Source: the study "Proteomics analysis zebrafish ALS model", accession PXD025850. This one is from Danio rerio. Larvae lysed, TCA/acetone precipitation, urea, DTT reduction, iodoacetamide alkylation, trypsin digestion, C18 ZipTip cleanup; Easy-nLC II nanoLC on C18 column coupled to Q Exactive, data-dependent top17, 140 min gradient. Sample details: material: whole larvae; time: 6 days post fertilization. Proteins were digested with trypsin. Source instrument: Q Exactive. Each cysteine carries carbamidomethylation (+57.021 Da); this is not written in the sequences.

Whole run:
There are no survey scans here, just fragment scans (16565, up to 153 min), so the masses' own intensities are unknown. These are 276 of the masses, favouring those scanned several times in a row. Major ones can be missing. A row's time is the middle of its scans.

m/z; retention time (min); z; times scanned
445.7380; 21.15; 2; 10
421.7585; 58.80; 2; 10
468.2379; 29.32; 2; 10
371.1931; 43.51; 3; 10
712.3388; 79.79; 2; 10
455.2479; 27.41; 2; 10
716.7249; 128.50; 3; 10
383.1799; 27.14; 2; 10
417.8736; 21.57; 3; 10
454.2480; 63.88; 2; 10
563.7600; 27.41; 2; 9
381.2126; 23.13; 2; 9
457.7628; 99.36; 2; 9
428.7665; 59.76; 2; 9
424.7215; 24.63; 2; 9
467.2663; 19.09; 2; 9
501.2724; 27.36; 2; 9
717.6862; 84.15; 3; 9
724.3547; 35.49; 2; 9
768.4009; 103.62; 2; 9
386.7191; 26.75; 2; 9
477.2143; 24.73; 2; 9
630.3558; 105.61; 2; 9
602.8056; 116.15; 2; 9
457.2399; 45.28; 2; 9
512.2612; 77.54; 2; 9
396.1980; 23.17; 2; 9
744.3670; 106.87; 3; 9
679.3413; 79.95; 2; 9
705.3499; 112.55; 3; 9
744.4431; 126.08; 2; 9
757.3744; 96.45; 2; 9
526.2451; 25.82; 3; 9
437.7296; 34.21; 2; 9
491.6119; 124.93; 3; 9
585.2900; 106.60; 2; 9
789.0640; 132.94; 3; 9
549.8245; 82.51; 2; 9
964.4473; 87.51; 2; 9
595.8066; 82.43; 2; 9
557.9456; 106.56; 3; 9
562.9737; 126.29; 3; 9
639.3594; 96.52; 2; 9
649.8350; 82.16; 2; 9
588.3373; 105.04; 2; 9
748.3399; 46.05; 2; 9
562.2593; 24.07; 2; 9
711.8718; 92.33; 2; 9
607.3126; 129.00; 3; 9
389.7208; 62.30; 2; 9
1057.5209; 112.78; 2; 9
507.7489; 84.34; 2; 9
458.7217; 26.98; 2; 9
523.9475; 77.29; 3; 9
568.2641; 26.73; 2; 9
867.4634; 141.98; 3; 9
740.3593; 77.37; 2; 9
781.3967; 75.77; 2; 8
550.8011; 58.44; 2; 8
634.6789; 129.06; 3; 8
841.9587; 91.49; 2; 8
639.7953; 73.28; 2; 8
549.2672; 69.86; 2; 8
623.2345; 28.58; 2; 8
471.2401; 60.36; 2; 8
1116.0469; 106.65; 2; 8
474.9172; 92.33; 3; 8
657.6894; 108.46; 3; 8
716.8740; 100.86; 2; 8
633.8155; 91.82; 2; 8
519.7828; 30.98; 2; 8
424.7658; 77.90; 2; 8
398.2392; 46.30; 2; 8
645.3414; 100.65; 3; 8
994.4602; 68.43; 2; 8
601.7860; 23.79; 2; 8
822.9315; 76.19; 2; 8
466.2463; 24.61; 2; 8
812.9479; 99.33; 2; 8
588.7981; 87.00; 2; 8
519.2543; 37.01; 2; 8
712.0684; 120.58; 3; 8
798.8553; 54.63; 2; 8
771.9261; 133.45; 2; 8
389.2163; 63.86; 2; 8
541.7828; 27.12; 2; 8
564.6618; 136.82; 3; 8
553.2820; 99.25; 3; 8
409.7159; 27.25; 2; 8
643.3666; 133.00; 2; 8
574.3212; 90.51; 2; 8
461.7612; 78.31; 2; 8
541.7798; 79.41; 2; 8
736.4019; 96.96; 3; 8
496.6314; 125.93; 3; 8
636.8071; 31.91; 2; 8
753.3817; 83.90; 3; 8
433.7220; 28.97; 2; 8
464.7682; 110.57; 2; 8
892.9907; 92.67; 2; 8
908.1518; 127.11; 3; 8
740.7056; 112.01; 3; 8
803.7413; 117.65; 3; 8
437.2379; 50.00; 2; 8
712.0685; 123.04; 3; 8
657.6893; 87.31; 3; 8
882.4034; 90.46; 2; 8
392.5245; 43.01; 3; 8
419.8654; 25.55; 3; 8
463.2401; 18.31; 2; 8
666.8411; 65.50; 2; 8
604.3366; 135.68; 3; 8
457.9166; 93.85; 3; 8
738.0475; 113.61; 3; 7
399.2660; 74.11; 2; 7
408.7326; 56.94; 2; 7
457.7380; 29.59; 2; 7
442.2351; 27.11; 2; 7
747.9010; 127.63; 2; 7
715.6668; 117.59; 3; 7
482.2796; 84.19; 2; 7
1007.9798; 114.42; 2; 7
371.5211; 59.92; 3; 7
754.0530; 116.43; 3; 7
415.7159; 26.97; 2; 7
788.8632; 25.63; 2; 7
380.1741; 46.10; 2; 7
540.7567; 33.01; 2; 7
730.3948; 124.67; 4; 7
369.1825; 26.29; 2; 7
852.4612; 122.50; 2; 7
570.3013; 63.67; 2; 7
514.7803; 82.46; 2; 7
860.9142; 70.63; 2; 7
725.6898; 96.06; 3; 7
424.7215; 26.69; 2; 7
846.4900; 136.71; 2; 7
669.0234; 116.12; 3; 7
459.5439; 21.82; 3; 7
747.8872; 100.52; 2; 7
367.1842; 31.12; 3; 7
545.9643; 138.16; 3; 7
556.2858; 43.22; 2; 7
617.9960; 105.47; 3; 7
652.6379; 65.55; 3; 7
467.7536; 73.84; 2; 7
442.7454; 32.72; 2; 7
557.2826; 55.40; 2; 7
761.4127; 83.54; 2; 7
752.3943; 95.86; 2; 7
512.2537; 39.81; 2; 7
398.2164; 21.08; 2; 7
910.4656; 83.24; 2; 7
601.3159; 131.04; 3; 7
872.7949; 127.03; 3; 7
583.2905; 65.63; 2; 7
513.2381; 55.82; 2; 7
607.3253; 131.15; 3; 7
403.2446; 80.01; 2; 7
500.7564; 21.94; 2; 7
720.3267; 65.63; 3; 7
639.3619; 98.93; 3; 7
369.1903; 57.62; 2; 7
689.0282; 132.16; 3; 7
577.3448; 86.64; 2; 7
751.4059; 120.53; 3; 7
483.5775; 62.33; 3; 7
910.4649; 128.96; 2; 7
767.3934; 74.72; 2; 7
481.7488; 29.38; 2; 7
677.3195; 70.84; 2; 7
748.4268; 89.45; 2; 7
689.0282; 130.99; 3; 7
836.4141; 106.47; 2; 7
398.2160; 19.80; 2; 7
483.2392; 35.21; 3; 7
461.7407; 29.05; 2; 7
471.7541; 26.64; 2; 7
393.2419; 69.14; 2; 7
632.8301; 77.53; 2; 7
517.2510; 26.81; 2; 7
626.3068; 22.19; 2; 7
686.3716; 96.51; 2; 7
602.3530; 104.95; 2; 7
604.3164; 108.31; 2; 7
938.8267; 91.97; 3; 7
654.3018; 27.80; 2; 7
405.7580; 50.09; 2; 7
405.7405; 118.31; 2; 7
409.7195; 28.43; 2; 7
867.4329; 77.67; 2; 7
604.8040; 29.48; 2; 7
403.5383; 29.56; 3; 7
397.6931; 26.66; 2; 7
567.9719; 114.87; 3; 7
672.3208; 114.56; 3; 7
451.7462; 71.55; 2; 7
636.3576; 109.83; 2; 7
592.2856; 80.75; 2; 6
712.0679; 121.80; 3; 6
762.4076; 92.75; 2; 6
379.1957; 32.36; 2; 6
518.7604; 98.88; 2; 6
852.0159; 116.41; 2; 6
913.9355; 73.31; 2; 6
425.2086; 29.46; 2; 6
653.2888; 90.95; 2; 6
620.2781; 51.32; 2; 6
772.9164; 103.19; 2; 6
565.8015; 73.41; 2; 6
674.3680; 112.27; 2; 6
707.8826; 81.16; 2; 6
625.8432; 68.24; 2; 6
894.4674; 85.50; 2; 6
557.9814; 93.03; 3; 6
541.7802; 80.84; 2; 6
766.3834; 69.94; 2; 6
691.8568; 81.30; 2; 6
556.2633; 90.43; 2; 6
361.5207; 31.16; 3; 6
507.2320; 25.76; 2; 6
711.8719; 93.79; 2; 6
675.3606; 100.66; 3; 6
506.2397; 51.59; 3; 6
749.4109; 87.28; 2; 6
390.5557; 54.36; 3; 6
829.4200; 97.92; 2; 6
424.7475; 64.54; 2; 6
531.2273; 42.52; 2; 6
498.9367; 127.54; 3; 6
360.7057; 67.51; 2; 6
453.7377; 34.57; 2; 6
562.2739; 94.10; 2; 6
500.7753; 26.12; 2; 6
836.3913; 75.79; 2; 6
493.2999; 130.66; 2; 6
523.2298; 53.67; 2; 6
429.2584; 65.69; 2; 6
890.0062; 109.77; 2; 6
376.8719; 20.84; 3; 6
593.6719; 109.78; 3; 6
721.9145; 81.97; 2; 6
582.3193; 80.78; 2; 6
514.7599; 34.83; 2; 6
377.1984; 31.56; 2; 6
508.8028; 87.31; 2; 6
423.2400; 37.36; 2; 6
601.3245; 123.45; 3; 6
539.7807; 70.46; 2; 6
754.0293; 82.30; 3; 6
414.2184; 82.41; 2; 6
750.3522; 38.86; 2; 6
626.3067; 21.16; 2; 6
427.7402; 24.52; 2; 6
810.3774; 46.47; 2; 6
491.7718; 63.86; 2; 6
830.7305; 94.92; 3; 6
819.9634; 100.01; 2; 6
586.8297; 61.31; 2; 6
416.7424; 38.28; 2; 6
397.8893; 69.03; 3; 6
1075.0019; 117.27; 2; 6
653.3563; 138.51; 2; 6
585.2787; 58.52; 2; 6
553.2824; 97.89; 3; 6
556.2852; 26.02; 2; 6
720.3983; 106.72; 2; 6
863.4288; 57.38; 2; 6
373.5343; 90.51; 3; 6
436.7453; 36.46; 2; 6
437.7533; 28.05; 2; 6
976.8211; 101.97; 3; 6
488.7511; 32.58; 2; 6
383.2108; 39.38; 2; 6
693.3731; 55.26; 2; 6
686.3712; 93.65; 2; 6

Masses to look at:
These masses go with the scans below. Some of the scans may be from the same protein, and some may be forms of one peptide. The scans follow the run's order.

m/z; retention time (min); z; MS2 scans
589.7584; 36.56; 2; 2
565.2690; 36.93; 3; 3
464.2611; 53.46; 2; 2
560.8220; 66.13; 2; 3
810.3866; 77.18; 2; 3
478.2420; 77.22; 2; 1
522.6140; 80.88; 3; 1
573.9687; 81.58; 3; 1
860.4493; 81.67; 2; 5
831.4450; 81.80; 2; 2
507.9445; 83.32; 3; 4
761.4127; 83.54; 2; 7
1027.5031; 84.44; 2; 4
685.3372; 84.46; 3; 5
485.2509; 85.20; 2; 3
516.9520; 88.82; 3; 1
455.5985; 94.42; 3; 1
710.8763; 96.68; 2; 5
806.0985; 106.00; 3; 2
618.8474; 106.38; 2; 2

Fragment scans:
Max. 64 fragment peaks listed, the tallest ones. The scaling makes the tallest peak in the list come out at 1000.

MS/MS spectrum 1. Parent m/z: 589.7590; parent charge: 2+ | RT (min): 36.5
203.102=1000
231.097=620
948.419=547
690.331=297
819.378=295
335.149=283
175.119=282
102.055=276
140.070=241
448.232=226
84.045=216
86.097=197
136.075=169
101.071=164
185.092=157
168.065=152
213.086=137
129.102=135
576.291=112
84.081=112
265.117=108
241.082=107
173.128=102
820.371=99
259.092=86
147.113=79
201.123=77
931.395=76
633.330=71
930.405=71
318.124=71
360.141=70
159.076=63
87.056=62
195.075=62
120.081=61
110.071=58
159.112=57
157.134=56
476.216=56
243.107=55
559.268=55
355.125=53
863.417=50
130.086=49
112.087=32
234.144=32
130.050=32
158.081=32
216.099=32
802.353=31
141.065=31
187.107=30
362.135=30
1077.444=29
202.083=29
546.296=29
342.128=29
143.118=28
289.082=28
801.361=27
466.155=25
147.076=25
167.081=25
Marked peaks: 84.045 [immonium E-H2O]; 86.097 [immonium L/I]; 87.056 [immonium N]; 101.071 [immonium Q]; 102.055 [immonium E]; 112.087 [immonium R-NH3]; 175.119 [y1]; 203.102 [a2]; 213.086 [b2-H2O]; 231.097 [b2]; 241.082 [int(EE-H2O)]; 243.107 [int(NQ)]; 259.092 [int(EE)]; 318.124 [y2-NH3]; 335.149 [y2]; 342.128 [b3-H2O]; 360.141 [b3]; 448.232 [y3]; 559.268 [y4-NH3]; 576.291 [y4]; 690.331 [y5]; 801.361 [y6-H2O]; 802.353 [y6-NH3]; 819.378 [y6]; 930.405 [y7-H2O]; 931.395 [y7-NH3]; 948.419 [y7]
Likeliest peptide: TEEENQLCR
P(correct): 0.99

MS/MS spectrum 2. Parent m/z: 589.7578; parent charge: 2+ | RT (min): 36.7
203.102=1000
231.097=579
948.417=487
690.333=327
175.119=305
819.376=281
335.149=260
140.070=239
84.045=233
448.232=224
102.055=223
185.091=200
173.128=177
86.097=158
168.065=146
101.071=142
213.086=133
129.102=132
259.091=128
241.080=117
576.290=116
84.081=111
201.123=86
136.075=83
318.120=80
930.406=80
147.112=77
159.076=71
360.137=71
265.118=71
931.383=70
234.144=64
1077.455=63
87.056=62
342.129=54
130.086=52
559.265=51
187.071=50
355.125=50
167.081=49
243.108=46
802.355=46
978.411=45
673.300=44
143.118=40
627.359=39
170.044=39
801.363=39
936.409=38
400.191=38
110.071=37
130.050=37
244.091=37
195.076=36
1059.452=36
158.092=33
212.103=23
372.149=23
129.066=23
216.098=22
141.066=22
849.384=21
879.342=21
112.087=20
The same precursor as scan 1 and at about the same time. Recurring here: that scan's b3, y1, y2, y3, y4, y5, y6 and y7.
Marked peaks: 84.045 [immonium E-H2O]; 86.097 [immonium L/I]; 87.056 [immonium N]; 101.071 [immonium Q]; 102.055 [immonium E]; 112.087 [immonium R-NH3]; 158.092 [y1-NH3]; 175.119 [y1]; 203.102 [a2]; 213.086 [b2-H2O]; 216.098 [int(EN-CO)]; 231.097 [b2]; 241.080 [int(EE-H2O)]; 243.108 [int(NQ)]; 244.091 [int(EN)]; 259.091 [int(EE)]; 318.120 [y2-NH3]; 335.149 [y2]; 342.129 [b3-H2O]; 360.137 [b3]; 372.149 [int(ENQ)]; 448.232 [y3]; 559.265 [y4-NH3]; 576.290 [y4]; 673.300 [y5-NH3]; 690.333 [y5]; 801.363 [y6-H2O]; 802.355 [y6-NH3]; 819.376 [y6]; 930.406 [y7-H2O]; 931.383 [y7-NH3]; 948.417 [y7]; 1059.452 [y8-H2O]; 1077.455 [y8]
Likeliest peptide: TEEENQLCR
P(correct): 0.99

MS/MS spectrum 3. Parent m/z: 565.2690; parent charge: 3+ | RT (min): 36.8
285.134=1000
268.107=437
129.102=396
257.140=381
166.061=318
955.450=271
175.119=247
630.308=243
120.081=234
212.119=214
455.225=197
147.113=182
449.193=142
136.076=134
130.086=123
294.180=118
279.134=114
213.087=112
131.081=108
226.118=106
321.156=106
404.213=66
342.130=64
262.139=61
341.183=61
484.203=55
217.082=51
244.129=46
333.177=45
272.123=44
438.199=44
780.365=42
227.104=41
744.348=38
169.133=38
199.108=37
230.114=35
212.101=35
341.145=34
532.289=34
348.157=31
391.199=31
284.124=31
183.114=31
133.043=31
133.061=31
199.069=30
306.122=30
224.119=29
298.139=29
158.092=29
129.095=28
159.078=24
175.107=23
Marked peaks: 120.081 [immonium F]; 129.102 [y1-H2O]; 130.086 [y1-NH3]; 147.113 [y1]; 199.108 [int(PE-CO)]; 212.101 [int(NP)]; 213.087 [int(PD)]; 227.104 [int(PE)]; 244.129 [y2-H2O]; 257.140 [a2]; 262.139 [y2]; 272.123 [int(EAA)]; 285.134 [b2]; 298.139 [int(PEA)]; 333.177 [y3]; 341.145 [int(NPE)]; 341.183 [int(PDK)]; 404.213 [y4]; 455.225 [int(PDKN)]; 484.203 [int(PEAAD)]; 630.308 [y6]; 744.348 [y7]; 955.450 [y9]
Likeliest peptide: FHPDKNPNNPEAADK
P(correct): 0.99

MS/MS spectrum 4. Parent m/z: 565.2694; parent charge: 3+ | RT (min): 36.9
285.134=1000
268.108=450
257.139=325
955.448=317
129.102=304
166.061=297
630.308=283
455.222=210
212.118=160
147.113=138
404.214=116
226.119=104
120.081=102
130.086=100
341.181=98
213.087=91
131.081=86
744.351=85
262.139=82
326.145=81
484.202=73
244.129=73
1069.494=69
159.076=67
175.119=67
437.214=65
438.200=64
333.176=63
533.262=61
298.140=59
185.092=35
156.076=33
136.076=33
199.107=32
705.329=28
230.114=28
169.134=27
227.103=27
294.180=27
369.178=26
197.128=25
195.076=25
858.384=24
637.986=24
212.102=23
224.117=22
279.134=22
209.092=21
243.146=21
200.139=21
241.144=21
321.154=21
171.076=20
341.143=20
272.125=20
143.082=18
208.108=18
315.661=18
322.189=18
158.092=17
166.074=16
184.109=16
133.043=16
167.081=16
Same precursor as scan 3 and at about the same time. Shared peaks include scan 3's b2, y1, y2, y3, y4, y6, y7 and y9.
Marked peaks: 120.081 [immonium F]; 129.102 [y1-H2O]; 130.086 [y1-NH3]; 143.082 [int(AA)]; 147.113 [y1]; 184.109 [int(NP-CO)]; 185.092 [int(PD-CO)]; 199.107 [int(PE-CO)]; 209.092 [int(PE-H2O)]; 212.102 [int(NP)]; 213.087 [int(PD)]; 227.103 [int(PE)]; 243.146 [int(KN)]; 244.129 [y2-H2O]; 257.139 [a2]; 262.139 [y2]; 272.125 [int(EAA)]; 285.134 [b2]; 298.140 [int(PEA)]; 315.661 [y6(2+)]; 326.145 [int(NPN)]; 333.176 [y3]; 341.143 [int(NPE)]; 341.181 [int(PDK)]; 369.178 [int(PEAA)]; 404.214 [y4]; 455.222 [int(PDKN)]; 484.202 [int(PEAAD)]; 533.262 [y5]; 630.308 [y6]; 705.329 [y13(2+)]; 744.351 [y7]; 955.448 [y9]; 1069.494 [y10]
Likeliest peptide: FHPDKNPNNPEAADK
P(correct): 0.99

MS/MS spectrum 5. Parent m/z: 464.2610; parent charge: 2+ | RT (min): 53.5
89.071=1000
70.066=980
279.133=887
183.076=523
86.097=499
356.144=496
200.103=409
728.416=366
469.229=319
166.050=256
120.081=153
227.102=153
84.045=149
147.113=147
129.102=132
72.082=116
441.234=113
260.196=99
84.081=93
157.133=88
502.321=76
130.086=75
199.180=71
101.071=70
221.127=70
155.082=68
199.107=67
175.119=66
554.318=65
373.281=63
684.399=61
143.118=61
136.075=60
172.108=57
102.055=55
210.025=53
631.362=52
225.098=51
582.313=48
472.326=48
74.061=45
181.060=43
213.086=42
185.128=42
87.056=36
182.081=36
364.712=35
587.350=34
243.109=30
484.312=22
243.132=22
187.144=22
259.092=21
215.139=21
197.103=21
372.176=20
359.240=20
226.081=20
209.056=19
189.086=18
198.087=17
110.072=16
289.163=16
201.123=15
Marked peaks: 70.066 [immonium P]; 84.045 [immonium E-H2O]; 84.081 [immonium K-NH3]; 86.097 [immonium L/I]; 101.071 [immonium Q]; 102.055 [immonium E]; 129.102 [y1-H2O]; 130.086 [y1-NH3]; 147.113 [y1]; 172.108 [a2]; 183.076 [b2-NH3]; 200.103 [b2]; 260.196 [y2]; 356.144 [int(PEE)]; 364.712 [y6(2+)]; 372.176 [int(EEI)]; 373.281 [y3]; 469.229 [int(PEEI)]; 484.312 [y4-H2O]; 502.321 [y4]; 582.313 [int(PEEIL)]; 631.362 [y5]; 728.416 [y6]
Likeliest peptide: AQPEEILK
P(correct): 0.99

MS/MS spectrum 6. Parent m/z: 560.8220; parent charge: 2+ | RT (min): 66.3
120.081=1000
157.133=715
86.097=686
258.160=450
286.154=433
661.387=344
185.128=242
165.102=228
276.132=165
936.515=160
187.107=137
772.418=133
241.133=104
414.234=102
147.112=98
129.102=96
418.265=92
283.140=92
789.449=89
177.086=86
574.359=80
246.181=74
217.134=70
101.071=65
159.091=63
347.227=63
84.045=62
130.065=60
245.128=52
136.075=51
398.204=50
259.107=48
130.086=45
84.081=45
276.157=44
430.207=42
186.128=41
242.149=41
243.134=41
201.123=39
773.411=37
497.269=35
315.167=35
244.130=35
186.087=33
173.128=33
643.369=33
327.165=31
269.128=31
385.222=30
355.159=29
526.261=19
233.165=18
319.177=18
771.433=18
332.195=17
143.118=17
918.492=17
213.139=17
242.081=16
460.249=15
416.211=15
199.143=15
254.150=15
Marked peaks: 84.045 [immonium Q-NH3]; 84.081 [immonium K-NH3]; 86.097 [immonium L/I]; 101.071 [immonium Q]; 120.081 [immonium F]; 129.102 [y1-H2O]; 130.086 [y1-NH3]; 147.112 [y1]; 157.133 [a2]; 173.128 [int(TV-CO)]; 185.128 [b2]; 201.123 [int(TV)]; 244.130 [int(SGV)]; 246.181 [y2]; 276.132 [int(FQ)]; 315.167 [int(SGVA)]; 332.195 [b3]; 347.227 [y3]; 418.265 [y4]; 460.249 [b4]; 574.359 [y6]; 643.369 [y7-H2O]; 661.387 [y7]; 771.433 [y8-H2O]; 772.418 [y8-NH3]; 789.449 [y8]; 918.492 [y9-H2O]; 936.515 [y9]
Likeliest peptide: AIFQSGVATVK
P(correct): 0.99

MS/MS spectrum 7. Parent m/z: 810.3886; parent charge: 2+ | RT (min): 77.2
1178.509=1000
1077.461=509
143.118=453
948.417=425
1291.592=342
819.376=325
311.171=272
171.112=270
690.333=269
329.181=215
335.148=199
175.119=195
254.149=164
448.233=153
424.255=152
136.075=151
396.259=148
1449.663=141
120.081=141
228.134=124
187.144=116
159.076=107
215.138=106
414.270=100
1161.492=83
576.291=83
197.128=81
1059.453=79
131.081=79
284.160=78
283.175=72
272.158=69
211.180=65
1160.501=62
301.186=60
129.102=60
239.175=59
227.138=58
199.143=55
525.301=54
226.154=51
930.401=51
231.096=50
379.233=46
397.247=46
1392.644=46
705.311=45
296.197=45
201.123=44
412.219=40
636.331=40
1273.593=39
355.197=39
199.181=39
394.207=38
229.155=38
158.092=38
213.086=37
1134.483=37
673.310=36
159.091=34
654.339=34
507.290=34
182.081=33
Compared with scan 1, this peptide measures about 441.26 Da heavier. Shared peaks include scan 1's y1, y2, y3, y4, y5, y6 and y7.
Marked peaks: 131.081 [int(GT-CO)]; 143.118 [a2]; 158.092 [y1-NH3]; 159.076 [int(GT)]; 171.112 [b2]; 175.119 [y1]; 187.144 [int(TL-CO)]; 197.128 [int(TL-H2O)]; 213.086 [int(TE-H2O)]; 215.138 [int(TL)]; 228.134 [b3]; 231.096 [int(TE)]; 254.149 [int(LGT-H2O)]; 272.158 [int(LGT)]; 301.186 [a4]; 311.171 [b4-H2O]; 329.181 [b4]; 335.148 [y2]; 424.255 [b5-H2O]; 448.233 [y3]; 525.301 [b6-H2O]; 576.291 [y4]; 654.339 [b7-H2O]; 673.310 [y5-NH3]; 690.333 [y5]; 819.376 [y6]; 930.401 [y7-H2O]; 948.417 [y7]; 1059.453 [y8-H2O]; 1077.461 [y8]; 1160.501 [y9-H2O]; 1161.492 [y9-NH3]; 1178.509 [y9]; 1273.593 [y10-H2O]; 1291.592 [y10]; 1392.644 [y11]; 1449.663 [y12]
Likeliest peptide: GLGTLTEEENQLCR
P(correct): 0.99

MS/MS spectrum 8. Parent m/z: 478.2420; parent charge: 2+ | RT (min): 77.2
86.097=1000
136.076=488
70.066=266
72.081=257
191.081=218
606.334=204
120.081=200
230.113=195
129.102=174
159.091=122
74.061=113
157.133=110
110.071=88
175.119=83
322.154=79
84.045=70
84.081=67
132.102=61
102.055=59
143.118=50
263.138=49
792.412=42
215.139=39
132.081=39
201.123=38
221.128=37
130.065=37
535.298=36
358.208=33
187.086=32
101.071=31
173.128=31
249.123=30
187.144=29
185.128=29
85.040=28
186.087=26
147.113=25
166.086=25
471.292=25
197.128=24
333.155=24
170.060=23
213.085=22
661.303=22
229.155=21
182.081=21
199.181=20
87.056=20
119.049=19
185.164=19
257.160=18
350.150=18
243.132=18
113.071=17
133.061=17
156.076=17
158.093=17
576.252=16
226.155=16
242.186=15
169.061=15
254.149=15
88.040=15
Marked peaks: 72.081 [immonium V]; 87.056 [immonium N]; 120.081 [immonium F]; 136.076 [immonium Y]; 158.093 [y1-NH3]; 159.091 [immonium W]; 175.119 [y1]; 257.160 [y2-NH3]; 322.154 [a2]; 333.155 [int(ANF)]; 350.150 [b2]; 535.298 [y4]; 606.334 [y5]; 792.412 [y6]
Likeliest peptide: YWANFVR
P(correct): 0.95

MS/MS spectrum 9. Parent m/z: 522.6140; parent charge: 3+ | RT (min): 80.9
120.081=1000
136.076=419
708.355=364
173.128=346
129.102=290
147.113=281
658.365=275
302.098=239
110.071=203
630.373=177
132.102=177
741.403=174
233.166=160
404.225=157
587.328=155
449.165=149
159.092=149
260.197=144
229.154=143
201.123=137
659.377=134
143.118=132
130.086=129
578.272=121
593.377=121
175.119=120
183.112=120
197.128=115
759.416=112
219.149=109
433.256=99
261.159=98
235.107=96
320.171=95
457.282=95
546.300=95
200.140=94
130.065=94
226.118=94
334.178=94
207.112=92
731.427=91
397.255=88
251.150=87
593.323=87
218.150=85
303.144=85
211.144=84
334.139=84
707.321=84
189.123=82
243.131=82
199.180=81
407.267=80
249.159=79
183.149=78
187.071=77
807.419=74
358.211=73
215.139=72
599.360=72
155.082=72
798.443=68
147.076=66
Marked peaks: 120.081 [immonium F]; 129.102 [y1-H2O]; 130.086 [y1-NH3]; 136.076 [immonium Y]; 147.113 [y1]; 226.118 [int(PGA)]; 260.197 [y2]; 302.098 [int(DGE)]; 303.144 [b2-NH3]; 320.171 [b2]; 334.139 [int(GEF)]; 407.267 [y3]; 433.256 [b3]; 449.165 [int(DGEF)]; 587.328 [b5]; 593.323 [y5]; 630.373 [a6]; 658.365 [b6]; 708.355 [y6]; 741.403 [b7-H2O]; 759.416 [b7]; 807.419 [y7]
Likeliest peptide: YRLPGATVDGEFIK
P(correct): 0.99

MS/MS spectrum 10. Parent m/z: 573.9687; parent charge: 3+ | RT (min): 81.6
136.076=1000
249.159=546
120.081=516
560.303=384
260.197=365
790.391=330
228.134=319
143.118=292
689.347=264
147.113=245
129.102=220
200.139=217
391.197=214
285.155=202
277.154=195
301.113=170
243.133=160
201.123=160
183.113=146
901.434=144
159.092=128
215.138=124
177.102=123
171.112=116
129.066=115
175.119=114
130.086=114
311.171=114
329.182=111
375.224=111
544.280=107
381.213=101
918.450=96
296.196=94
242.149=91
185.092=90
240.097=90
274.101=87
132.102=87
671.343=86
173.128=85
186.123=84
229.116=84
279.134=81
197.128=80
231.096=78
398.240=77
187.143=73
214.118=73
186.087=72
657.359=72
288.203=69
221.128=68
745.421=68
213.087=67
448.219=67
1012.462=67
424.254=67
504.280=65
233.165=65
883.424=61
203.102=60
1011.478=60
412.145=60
Marked peaks: 129.102 [y1-H2O]; 130.086 [y1-NH3]; 136.076 [immonium Y]; 143.118 [int(LG-CO)]; 147.113 [y1]; 171.112 [int(LG)]; 186.087 [int(GQ)]; 200.139 [int(LN-CO)]; 201.123 [int(DL-CO)]; 203.102 [int(TE-CO)]; 213.087 [int(TE-H2O)]; 228.134 [int(LN)]; 229.116 [int(DL)]; 231.096 [int(TE)]; 242.149 [int(LQ)]; 249.159 [a2]; 260.197 [y2]; 277.154 [b2]; 285.155 [int(NLG)]; 301.113 [int(GQD)]; 375.224 [y3]; 391.197 [b3]; 398.240 [int(LNLG)]; 504.280 [b4]; 544.280 [b5-NH3]; 560.303 [y5]; 657.359 [b6-NH3]; 689.347 [y6]; 790.391 [y7]; 901.434 [y8-NH3]; 918.450 [y8]
Likeliest peptide: YLNLGLQQTEGQDLK
P(correct): 0.99

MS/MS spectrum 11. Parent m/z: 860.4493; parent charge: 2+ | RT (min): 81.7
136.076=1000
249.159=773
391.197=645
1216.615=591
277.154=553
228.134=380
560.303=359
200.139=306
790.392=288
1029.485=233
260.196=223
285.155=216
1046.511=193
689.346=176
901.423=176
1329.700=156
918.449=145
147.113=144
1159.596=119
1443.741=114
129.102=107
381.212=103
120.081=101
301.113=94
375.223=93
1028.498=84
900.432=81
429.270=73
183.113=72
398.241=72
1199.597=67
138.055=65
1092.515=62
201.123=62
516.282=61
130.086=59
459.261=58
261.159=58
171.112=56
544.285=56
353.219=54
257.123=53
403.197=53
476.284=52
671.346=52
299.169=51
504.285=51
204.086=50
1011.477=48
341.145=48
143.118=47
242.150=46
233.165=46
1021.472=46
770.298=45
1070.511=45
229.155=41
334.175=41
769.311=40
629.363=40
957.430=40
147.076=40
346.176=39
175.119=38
Same neutral mass as scan 10, in a different charge state and at about the same time. The peaks in common include that scan's b4, y1, y2, y3, y5, y6, y7 and y8.
Marked peaks: 129.102 [y1-H2O]; 130.086 [y1-NH3]; 136.076 [immonium Y]; 143.118 [int(LG-CO)]; 147.113 [y1]; 171.112 [int(LG)]; 200.139 [int(LN-CO)]; 228.134 [int(LN)]; 242.150 [int(LQ)]; 249.159 [a2]; 257.123 [int(QQ)]; 260.196 [y2]; 277.154 [b2]; 285.155 [int(NLG)]; 299.169 [int(GLQ)]; 301.113 [int(GQD)]; 375.223 [y3]; 391.197 [b3]; 398.241 [int(LNLG)]; 476.284 [a4]; 504.285 [b4]; 560.303 [y5]; 689.346 [y6]; 790.392 [y7]; 901.423 [y8-NH3]; 918.449 [y8]; 1028.498 [y9-H2O]; 1029.485 [y9-NH3]; 1046.511 [y9]; 1159.596 [y10]; 1199.597 [b11-H2O]; 1216.615 [y11]; 1329.700 [y12]; 1443.741 [y13]
Likeliest peptide: YLNLGLQQTEGQDLK
P(correct): 0.99

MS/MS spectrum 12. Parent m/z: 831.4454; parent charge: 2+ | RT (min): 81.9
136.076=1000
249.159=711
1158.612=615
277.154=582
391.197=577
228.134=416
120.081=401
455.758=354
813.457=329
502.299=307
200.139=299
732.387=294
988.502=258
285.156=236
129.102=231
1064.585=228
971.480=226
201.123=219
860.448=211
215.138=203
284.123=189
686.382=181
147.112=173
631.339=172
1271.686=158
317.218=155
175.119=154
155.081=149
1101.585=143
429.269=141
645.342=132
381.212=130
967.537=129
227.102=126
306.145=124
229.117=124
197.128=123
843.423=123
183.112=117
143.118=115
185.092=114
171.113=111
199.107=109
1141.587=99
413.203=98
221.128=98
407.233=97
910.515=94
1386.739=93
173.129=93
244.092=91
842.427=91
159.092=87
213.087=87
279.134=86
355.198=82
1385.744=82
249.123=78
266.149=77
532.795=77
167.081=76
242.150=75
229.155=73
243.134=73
Marked peaks: 129.102 [y1-H2O]; 136.076 [immonium Y]; 143.118 [int(LG-CO)]; 147.112 [y1]; 171.113 [int(LG)]; 200.139 [int(LN-CO)]; 228.134 [int(LN)]; 242.150 [int(LQ)]; 249.159 [a2]; 277.154 [b2]; 285.156 [int(NLG)]; 317.218 [y3]; 391.197 [b3]; 502.299 [y5]; 631.339 [y6]; 732.387 [y7]; 842.427 [y8-H2O]; 843.423 [y8-NH3]; 860.448 [y8]; 971.480 [y9-NH3]; 988.502 [y9]; 1101.585 [y10]; 1141.587 [y11-NH3]; 1158.612 [y11]; 1271.686 [y12]; 1385.744 [y13]; 1386.739 [y13 isotope]
Likeliest peptide: YLNLGLQQTEGQGLK
P(correct): 0.99

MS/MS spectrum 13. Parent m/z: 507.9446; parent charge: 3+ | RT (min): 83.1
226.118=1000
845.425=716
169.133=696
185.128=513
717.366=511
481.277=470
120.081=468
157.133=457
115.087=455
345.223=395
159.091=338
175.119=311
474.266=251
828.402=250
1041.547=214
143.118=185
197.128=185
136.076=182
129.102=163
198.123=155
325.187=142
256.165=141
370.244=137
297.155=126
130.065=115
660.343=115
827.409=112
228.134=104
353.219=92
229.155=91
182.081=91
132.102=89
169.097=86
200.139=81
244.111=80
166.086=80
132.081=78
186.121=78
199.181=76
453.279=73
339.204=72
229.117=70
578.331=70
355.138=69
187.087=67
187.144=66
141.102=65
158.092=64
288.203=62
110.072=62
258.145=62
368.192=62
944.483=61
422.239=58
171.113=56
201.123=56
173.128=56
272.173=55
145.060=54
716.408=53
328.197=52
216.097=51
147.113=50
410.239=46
Marked peaks: 141.102 [int(AP-CO)]; 143.118 [int(GI-CO)]; 157.133 [a2]; 158.092 [y1-NH3]; 159.091 [immonium W]; 169.097 [int(AP)]; 169.133 [int(PV-CO)]; 171.113 [int(GI)]; 175.119 [y1]; 185.128 [b2]; 197.128 [int(PV)]; 198.123 [int(PQ-CO)]; 200.139 [int(VQ-CO)]; 226.118 [int(PQ)]; 228.134 [int(VQ)]; 256.165 [b3]; 288.203 [y2]; 297.155 [int(APQ)]; 325.187 [int(QPV)]; 328.197 [y3-NH3]; 345.223 [y3]; 353.219 [b4]; 368.192 [int(AAPQ)]; 422.239 [int(PQPV)]; 453.279 [a5]; 474.266 [y4]; 481.277 [b5]; 578.331 [b6]; 660.343 [y5]; 717.366 [y6]; 827.409 [y7-H2O]; 828.402 [y7-NH3]; 845.425 [y7]; 1041.547 [y9]
Likeliest peptide: LAAPQPVQGWEGIR
P(correct): 0.99

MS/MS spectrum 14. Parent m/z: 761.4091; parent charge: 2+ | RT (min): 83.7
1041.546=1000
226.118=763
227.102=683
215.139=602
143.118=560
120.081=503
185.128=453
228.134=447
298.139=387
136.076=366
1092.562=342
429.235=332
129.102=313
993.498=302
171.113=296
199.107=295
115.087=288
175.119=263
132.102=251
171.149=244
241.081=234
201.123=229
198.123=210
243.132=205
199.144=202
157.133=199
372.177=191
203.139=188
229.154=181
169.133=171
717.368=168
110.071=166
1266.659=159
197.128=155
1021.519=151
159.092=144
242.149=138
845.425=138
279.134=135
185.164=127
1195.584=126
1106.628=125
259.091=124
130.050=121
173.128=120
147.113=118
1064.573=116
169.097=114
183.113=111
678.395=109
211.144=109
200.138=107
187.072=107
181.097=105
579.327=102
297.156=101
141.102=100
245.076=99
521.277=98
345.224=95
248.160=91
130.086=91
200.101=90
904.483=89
The same neutral mass as scan 13, at another charge. Recurring here: scan 13's b2, y1, y3, y6, y7 and y9.
Marked peaks: 157.133 [a2]; 159.092 [immonium W]; 175.119 [y1]; 185.128 [b2]; 345.224 [y3]; 521.277 [y9(2+)]; 717.368 [y6]; 845.425 [y7]; 1041.546 [y9]; 1266.659 [y11]
Likeliest peptide: LAAPQPVQGWEGIR
P(correct): 0.99

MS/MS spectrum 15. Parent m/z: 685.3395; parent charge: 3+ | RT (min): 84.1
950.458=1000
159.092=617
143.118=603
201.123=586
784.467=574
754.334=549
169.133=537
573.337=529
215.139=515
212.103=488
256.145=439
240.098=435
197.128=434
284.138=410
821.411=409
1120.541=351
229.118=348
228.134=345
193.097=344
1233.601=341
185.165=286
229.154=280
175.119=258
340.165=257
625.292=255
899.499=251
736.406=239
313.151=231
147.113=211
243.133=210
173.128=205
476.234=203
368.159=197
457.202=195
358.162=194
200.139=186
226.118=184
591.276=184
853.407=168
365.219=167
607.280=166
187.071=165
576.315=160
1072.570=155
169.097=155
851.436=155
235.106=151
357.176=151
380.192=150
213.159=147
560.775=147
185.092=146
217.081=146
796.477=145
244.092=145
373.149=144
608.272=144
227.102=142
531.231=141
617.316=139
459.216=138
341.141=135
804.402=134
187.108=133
Marked peaks: 147.113 [y1]; 159.092 [immonium W]; 365.219 [int(PAPV)]; 380.192 [int(PNPA)]; 457.202 [b5]; 459.216 [y4-NH3]; 576.315 [int(PNPAPV)]; 591.276 [y5]; 607.280 [b7-H2O]; 608.272 [b7-NH3]; 625.292 [b7]; 754.334 [y6]; 804.402 [b9-NH3]; 821.411 [b9]; 853.407 [y7]; 950.458 [y8]; 1233.601 [y10]
Likeliest peptide: TGSPNPAPVPWPVYDQSNK
P(correct): 0.90

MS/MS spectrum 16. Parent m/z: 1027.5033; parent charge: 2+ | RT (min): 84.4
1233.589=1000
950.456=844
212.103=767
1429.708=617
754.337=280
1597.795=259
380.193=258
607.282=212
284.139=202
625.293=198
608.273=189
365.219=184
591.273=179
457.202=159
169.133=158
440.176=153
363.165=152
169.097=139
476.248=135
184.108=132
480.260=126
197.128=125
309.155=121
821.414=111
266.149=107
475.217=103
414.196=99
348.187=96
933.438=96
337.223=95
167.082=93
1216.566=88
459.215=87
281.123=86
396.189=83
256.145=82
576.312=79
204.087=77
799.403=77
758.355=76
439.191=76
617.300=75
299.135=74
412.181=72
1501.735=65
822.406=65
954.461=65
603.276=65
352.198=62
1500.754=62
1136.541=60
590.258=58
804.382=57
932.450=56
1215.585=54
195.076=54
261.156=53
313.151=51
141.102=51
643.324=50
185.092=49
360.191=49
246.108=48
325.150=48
The same neutral mass as scan 15, in a different charge state and at about the same time. The peaks in common include that scan's b5, b7, b9, y5, y6, y8 and y10.
Marked peaks: 141.102 [int(PA-CO)]; 167.082 [int(SP-H2O)]; 169.097 [int(PA)]; 169.133 [int(PV-CO)]; 184.108 [int(PN-CO)]; 185.092 [int(SP)]; 197.128 [int(PV)]; 212.103 [int(PN)]; 246.108 [b3]; 256.145 [int(PW-CO)]; 261.156 [y2]; 266.149 [int(PAP)]; 281.123 [int(SPN-H2O)]; 284.139 [int(PW)]; 299.135 [int(SPN)]; 309.155 [int(PNP)]; 325.150 [b4-H2O]; 348.187 [y3]; 360.191 [int(PVY)]; 365.219 [int(PAPV)]; 380.193 [int(PNPA)]; 396.189 [int(SPNP)]; 439.191 [b5-H2O]; 440.176 [b5-NH3]; 457.202 [b5]; 459.215 [y4-NH3]; 475.217 [int(PVYD)]; 476.248 [y4]; 480.260 [int(PVPW)]; 576.312 [int(PNPAPV)]; 591.273 [y5]; 603.276 [int(PVYDQ)]; 607.282 [b7-H2O]; 608.273 [b7-NH3]; 617.300 [y10(2+)]; 625.293 [b7]; 643.324 [int(PWPVY)]; 754.337 [y6]; 758.355 [int(PWPVYD)]; 799.403 [y14(2+)]; 804.382 [b9-NH3]; 821.414 [b9]; 932.450 [y8-H2O]; 933.438 [y8-NH3]; 950.456 [y8]; 1136.541 [y9]; 1215.585 [y10-H2O]; 1216.566 [y10-NH3]; 1233.589 [y10]; 1429.708 [y12]; 1500.754 [y13]; 1597.795 [y14]
Likeliest peptide: TGSPNPAPVPWPVYDQSNK
P(correct): 0.99

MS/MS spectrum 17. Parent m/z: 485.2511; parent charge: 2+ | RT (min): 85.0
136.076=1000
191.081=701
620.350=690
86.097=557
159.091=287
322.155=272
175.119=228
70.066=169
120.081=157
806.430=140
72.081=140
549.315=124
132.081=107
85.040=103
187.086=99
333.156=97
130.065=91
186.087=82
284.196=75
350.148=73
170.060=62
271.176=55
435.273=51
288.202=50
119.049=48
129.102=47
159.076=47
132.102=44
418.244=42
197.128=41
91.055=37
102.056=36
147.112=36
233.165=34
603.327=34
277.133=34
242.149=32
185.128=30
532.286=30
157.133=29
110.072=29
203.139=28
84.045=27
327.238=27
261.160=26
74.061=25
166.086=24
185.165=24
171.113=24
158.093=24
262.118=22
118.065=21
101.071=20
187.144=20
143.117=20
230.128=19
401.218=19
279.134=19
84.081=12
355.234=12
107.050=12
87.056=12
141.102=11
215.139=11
Marked peaks: 86.097 [immonium L/I]; 87.056 [immonium N]; 120.081 [immonium F]; 136.076 [immonium Y]; 158.093 [y1-NH3]; 159.091 [immonium W]; 175.119 [y1]; 186.087 [int(AN)]; 233.165 [int(FI-CO)]; 261.160 [int(FI)]; 262.118 [int(NF)]; 271.176 [y2-NH3]; 288.202 [y2]; 322.155 [a2]; 333.156 [int(ANF)]; 350.148 [b2]; 418.244 [y3-NH3]; 435.273 [y3]; 532.286 [y4-NH3]; 549.315 [y4]; 603.327 [y5-NH3]; 620.350 [y5]; 806.430 [y6]
Likeliest peptide: YWANFIR
P(correct): 0.99

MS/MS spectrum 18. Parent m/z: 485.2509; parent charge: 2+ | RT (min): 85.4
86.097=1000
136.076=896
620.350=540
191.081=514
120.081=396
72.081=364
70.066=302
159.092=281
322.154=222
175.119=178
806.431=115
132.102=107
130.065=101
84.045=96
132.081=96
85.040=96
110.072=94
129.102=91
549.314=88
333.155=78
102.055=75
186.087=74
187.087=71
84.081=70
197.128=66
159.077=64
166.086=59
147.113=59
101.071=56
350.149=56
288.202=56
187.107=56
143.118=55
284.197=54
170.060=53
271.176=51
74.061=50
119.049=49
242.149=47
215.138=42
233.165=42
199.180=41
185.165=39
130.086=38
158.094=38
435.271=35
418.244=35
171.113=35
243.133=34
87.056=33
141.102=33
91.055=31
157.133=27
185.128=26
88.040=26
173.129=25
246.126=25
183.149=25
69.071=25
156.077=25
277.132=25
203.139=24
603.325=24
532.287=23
Same precursor as scan 17 and at about the same time. The peaks in common include that scan's b2, y1, y2, y3, y4, y5 and y6.
Marked peaks: 86.097 [immonium L/I]; 87.056 [immonium N]; 120.081 [immonium F]; 136.076 [immonium Y]; 158.094 [y1-NH3]; 159.092 [immonium W]; 175.119 [y1]; 186.087 [int(AN)]; 271.176 [y2-NH3]; 288.202 [y2]; 322.154 [a2]; 333.155 [int(ANF)]; 350.149 [b2]; 418.244 [y3-NH3]; 435.271 [y3]; 532.287 [y4-NH3]; 549.314 [y4]; 603.325 [y5-NH3]; 620.350 [y5]; 806.431 [y6]
Likeliest peptide: YWANFIR
P(correct): 0.99

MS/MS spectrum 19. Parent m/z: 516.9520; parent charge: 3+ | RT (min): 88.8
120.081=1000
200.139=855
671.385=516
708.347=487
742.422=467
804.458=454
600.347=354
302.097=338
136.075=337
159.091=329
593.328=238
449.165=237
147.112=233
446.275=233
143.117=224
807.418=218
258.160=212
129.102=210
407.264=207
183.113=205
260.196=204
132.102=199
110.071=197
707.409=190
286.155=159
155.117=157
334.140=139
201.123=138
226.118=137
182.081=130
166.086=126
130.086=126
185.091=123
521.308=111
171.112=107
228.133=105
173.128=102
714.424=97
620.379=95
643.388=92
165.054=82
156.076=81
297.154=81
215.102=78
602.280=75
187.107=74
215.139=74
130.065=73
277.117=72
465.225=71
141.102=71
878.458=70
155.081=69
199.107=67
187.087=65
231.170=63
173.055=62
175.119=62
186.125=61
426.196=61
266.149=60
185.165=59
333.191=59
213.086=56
Marked peaks: 120.081 [immonium F]; 129.102 [y1-H2O]; 130.086 [y1-NH3]; 141.102 [b3-H2O(2+)]; 147.112 [y1]; 186.125 [b2]; 226.118 [int(PGA)]; 260.196 [y2]; 297.154 [int(PGAA)]; 302.097 [int(DGE)]; 334.140 [int(GEF)]; 407.264 [y3]; 446.275 [b4]; 449.165 [int(DGEF)]; 593.328 [y5]; 600.347 [b6]; 643.388 [a7]; 671.385 [b7]; 708.347 [y6]; 714.424 [a8]; 742.422 [b8]; 807.418 [y7]; 878.458 [y8]
Likeliest peptide: KGIFPGAAVDGEFIK
P(correct): 0.99

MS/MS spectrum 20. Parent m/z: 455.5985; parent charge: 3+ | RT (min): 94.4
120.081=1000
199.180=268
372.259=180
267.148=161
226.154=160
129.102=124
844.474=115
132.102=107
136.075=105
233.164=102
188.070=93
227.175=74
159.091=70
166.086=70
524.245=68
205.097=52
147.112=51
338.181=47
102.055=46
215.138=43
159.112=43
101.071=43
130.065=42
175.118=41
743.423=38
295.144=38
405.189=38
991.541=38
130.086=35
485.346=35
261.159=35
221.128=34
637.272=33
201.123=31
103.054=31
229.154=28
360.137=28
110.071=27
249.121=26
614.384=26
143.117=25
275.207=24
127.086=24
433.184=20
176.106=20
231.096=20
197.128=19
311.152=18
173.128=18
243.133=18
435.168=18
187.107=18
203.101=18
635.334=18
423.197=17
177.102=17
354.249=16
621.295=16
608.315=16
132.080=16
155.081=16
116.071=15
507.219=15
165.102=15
Marked peaks: 102.055 [immonium E]; 120.081 [immonium F]; 129.102 [y1-H2O]; 130.086 [y1-NH3]; 147.112 [y1]; 199.180 [a2]; 203.101 [int(TE-CO)]; 215.138 [int(EL-CO)]; 221.128 [int(FT-CO)]; 226.154 [int(PK)]; 227.175 [b2]; 231.096 [int(TE)]; 233.164 [int(LF-CO)]; 243.133 [int(EL)]; 249.121 [int(FT)]; 261.159 [int(LF)]; 267.148 [int(FF-CO)]; 275.207 [y2]; 295.144 [int(FF)]; 354.249 [y3-H2O]; 360.137 [int(TEE)]; 372.259 [y3]; 485.346 [y4]; 614.384 [y5]; 743.423 [y6]; 844.474 [y7]; 991.541 [y8]
Likeliest peptide: LLFFTEELPKK
P(correct): 0.99

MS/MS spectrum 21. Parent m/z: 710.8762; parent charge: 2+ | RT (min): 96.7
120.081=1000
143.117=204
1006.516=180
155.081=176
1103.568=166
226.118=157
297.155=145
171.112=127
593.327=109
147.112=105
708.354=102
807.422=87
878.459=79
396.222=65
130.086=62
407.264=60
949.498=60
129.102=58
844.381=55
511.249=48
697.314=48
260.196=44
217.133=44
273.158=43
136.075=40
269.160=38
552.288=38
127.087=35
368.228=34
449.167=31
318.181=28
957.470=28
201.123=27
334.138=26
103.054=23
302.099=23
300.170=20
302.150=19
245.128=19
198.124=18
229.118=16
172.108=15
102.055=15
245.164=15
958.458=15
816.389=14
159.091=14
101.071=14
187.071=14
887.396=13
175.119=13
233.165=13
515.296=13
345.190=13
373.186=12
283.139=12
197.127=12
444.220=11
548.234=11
Compared with scan 19, this peptide measures about 128.10 Da lighter. The peaks in common include scan 19's y1, y2, y3, y5, y6, y7 and y8. Shifted by that mass: that scan's b4 to 318.181 (b3 here).
Marked peaks: 102.055 [immonium E]; 120.081 [immonium F]; 127.087 [int(PG-CO)]; 129.102 [y1-H2O]; 130.086 [y1-NH3]; 143.117 [a2]; 147.112 [y1]; 155.081 [int(PG)]; 171.112 [b2]; 187.071 [int(GE)]; 217.133 [int(FP-CO)]; 226.118 [int(PGA)]; 245.128 [int(FP)]; 260.196 [y2]; 297.155 [int(PGAA)]; 300.170 [b3-H2O]; 302.099 [int(DGE)]; 302.150 [int(FPG)]; 318.181 [b3]; 334.138 [int(GEF)]; 373.186 [int(FPGA)]; 396.222 [int(PGAAV)]; 407.264 [y3]; 449.167 [int(DGEF)]; 511.249 [int(PGAAVD)]; 552.288 [y11(2+)]; 593.327 [y5]; 708.354 [y6]; 807.422 [y7]; 878.459 [y8]; 949.498 [y9]; 1006.516 [y10]; 1103.568 [y11]
Likeliest peptide: GIFPGAAVDGEFIK
P(correct): 0.99

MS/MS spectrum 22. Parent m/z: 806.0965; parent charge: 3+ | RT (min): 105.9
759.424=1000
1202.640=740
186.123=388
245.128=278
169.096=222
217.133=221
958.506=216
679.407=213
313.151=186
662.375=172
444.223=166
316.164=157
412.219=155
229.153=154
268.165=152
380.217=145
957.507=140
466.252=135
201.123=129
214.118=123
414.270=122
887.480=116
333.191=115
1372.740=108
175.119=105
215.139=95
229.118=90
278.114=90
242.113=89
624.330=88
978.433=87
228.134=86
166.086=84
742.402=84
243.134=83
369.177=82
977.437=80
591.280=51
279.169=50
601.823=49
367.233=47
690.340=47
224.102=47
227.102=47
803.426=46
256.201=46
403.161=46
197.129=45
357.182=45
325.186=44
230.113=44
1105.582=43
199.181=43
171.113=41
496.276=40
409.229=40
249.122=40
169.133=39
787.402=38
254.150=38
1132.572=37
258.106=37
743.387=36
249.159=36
Marked peaks: 169.096 [int(PA)]; 169.133 [int(PV-CO)]; 171.113 [int(AV)]; 175.119 [y1]; 197.129 [int(PV)]; 201.123 [int(VE-CO)]; 214.118 [a3]; 217.133 [int(PF-CO)]; 224.102 [b3-H2O]; 229.118 [int(VE)]; 230.113 [int(EQ-CO)]; 242.113 [b3]; 245.128 [int(PF)]; 254.150 [int(PVG)]; 258.106 [int(EQ)]; 268.165 [int(PAV)]; 313.151 [b4]; 316.164 [int(PFA)]; 367.233 [int(PAVV)]; 380.217 [y7(2+)]; 409.229 [y3]; 412.219 [b5]; 444.223 [int(PFAQ)]; 466.252 [y4]; 496.276 [int(PAVVE)]; 601.823 [y11(2+)]; 624.330 [int(PAVVEQ)]; 662.375 [y6]; 742.402 [y7-NH3]; 759.424 [y7]; 887.480 [y8]; 958.506 [y9]; 1105.582 [y10]; 1202.640 [y11]; 1372.740 [y13]
Likeliest peptide: GSPAVVEQYLGIPFAQPPVGPHR
P(correct): 0.99

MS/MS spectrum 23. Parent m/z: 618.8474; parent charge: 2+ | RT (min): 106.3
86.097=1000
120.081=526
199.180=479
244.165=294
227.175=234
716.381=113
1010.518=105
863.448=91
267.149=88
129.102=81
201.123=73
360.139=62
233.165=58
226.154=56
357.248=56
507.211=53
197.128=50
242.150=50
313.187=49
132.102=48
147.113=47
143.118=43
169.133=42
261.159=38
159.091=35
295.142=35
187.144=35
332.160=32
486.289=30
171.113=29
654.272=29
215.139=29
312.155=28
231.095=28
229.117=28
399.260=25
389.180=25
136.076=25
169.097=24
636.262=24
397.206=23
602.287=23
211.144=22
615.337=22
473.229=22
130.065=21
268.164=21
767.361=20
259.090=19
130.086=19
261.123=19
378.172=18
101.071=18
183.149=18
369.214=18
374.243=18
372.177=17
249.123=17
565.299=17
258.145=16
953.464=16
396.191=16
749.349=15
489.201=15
Relative to scan 20, the neutral mass is about 128.09 Da lighter. The peaks in common include scan 20's b2 and y1. Moved by the same mass: that scan's y3 to 244.165 (y2 here), y4 to 357.248 (y3 here), y5 to 486.289 (y4 here), y6 to 615.337 (y5 here), y7 to 716.381 (y6 here).
Marked peaks: 86.097 [immonium L/I]; 120.081 [immonium F]; 129.102 [y1-H2O]; 130.086 [y1-NH3]; 147.113 [y1]; 183.149 [int(LP-CO)]; 199.180 [a2]; 211.144 [int(LP)]; 226.154 [y2-H2O]; 227.175 [b2]; 231.095 [int(TE)]; 233.165 [int(LF-CO)]; 244.165 [y2]; 249.123 [int(FT)]; 259.090 [int(EE)]; 261.159 [int(LF)]; 267.149 [int(FF-CO)]; 295.142 [int(FF)]; 357.248 [y3]; 360.139 [int(TEE)]; 372.177 [int(EEL)]; 374.243 [b3]; 396.191 [int(FFT)]; 486.289 [y4]; 507.211 [int(FTEE)]; 615.337 [y5]; 716.381 [y6]; 863.448 [y7]; 1010.518 [y8]
Likeliest peptide: LLFFTEELPK
P(correct): 0.99

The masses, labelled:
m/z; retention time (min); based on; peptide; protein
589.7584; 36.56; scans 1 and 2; TEEENQLCR; ces2a
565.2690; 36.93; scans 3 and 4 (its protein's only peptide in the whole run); FHPDKNPNNPEAADK; dnajc5ab (rests on one peptide)
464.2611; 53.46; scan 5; AQPEEILK; ces2a
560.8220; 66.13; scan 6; AIFQSGVATVK; ces2a
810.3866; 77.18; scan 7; GLGTLTEEENQLCR; ces2a
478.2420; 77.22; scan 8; YWANFVR; a variant or close relative of ces2a
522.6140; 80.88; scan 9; YRLPGATVDGEFIK; a variant or close relative of ces2a
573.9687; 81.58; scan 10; YLNLGLQQTEGQDLK; ces2a
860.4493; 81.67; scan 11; YLNLGLQQTEGQDLK; ces2a
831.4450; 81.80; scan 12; YLNLGLQQTEGQGLK; a variant or close relative of ces2a
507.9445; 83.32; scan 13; LAAPQPVQGWEGIR; ces2a
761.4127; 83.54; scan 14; LAAPQPVQGWEGIR; ces2a
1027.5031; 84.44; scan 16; TGSPNPAPVPWPVYDQSNK; ces2a
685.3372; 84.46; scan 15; TGSPNPAPVPWPVYDQSNK; ces2a
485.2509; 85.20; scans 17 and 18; YWANFIR; a variant or close relative of ces2a
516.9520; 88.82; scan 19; KGIFPGAAVDGEFIK; ces2a
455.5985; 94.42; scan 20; LLFFTEELPKK; ces2a
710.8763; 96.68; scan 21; GIFPGAAVDGEFIK; ces2a
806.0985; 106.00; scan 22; GSPAVVEQYLGIPFAQPPVGPHR; ces2a
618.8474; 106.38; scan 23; LLFFTEELPK; ces2a

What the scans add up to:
- Scans 1, 2, 5, 6, 7, 8, 9, 10, 11, 12, 13, 14, 15, 16, 17, 18, 19, 20, 21, 22 and 23: 16 peptides of Carboxylic ester hydrolase (ces2a, Q08BF1) or of its close relatives.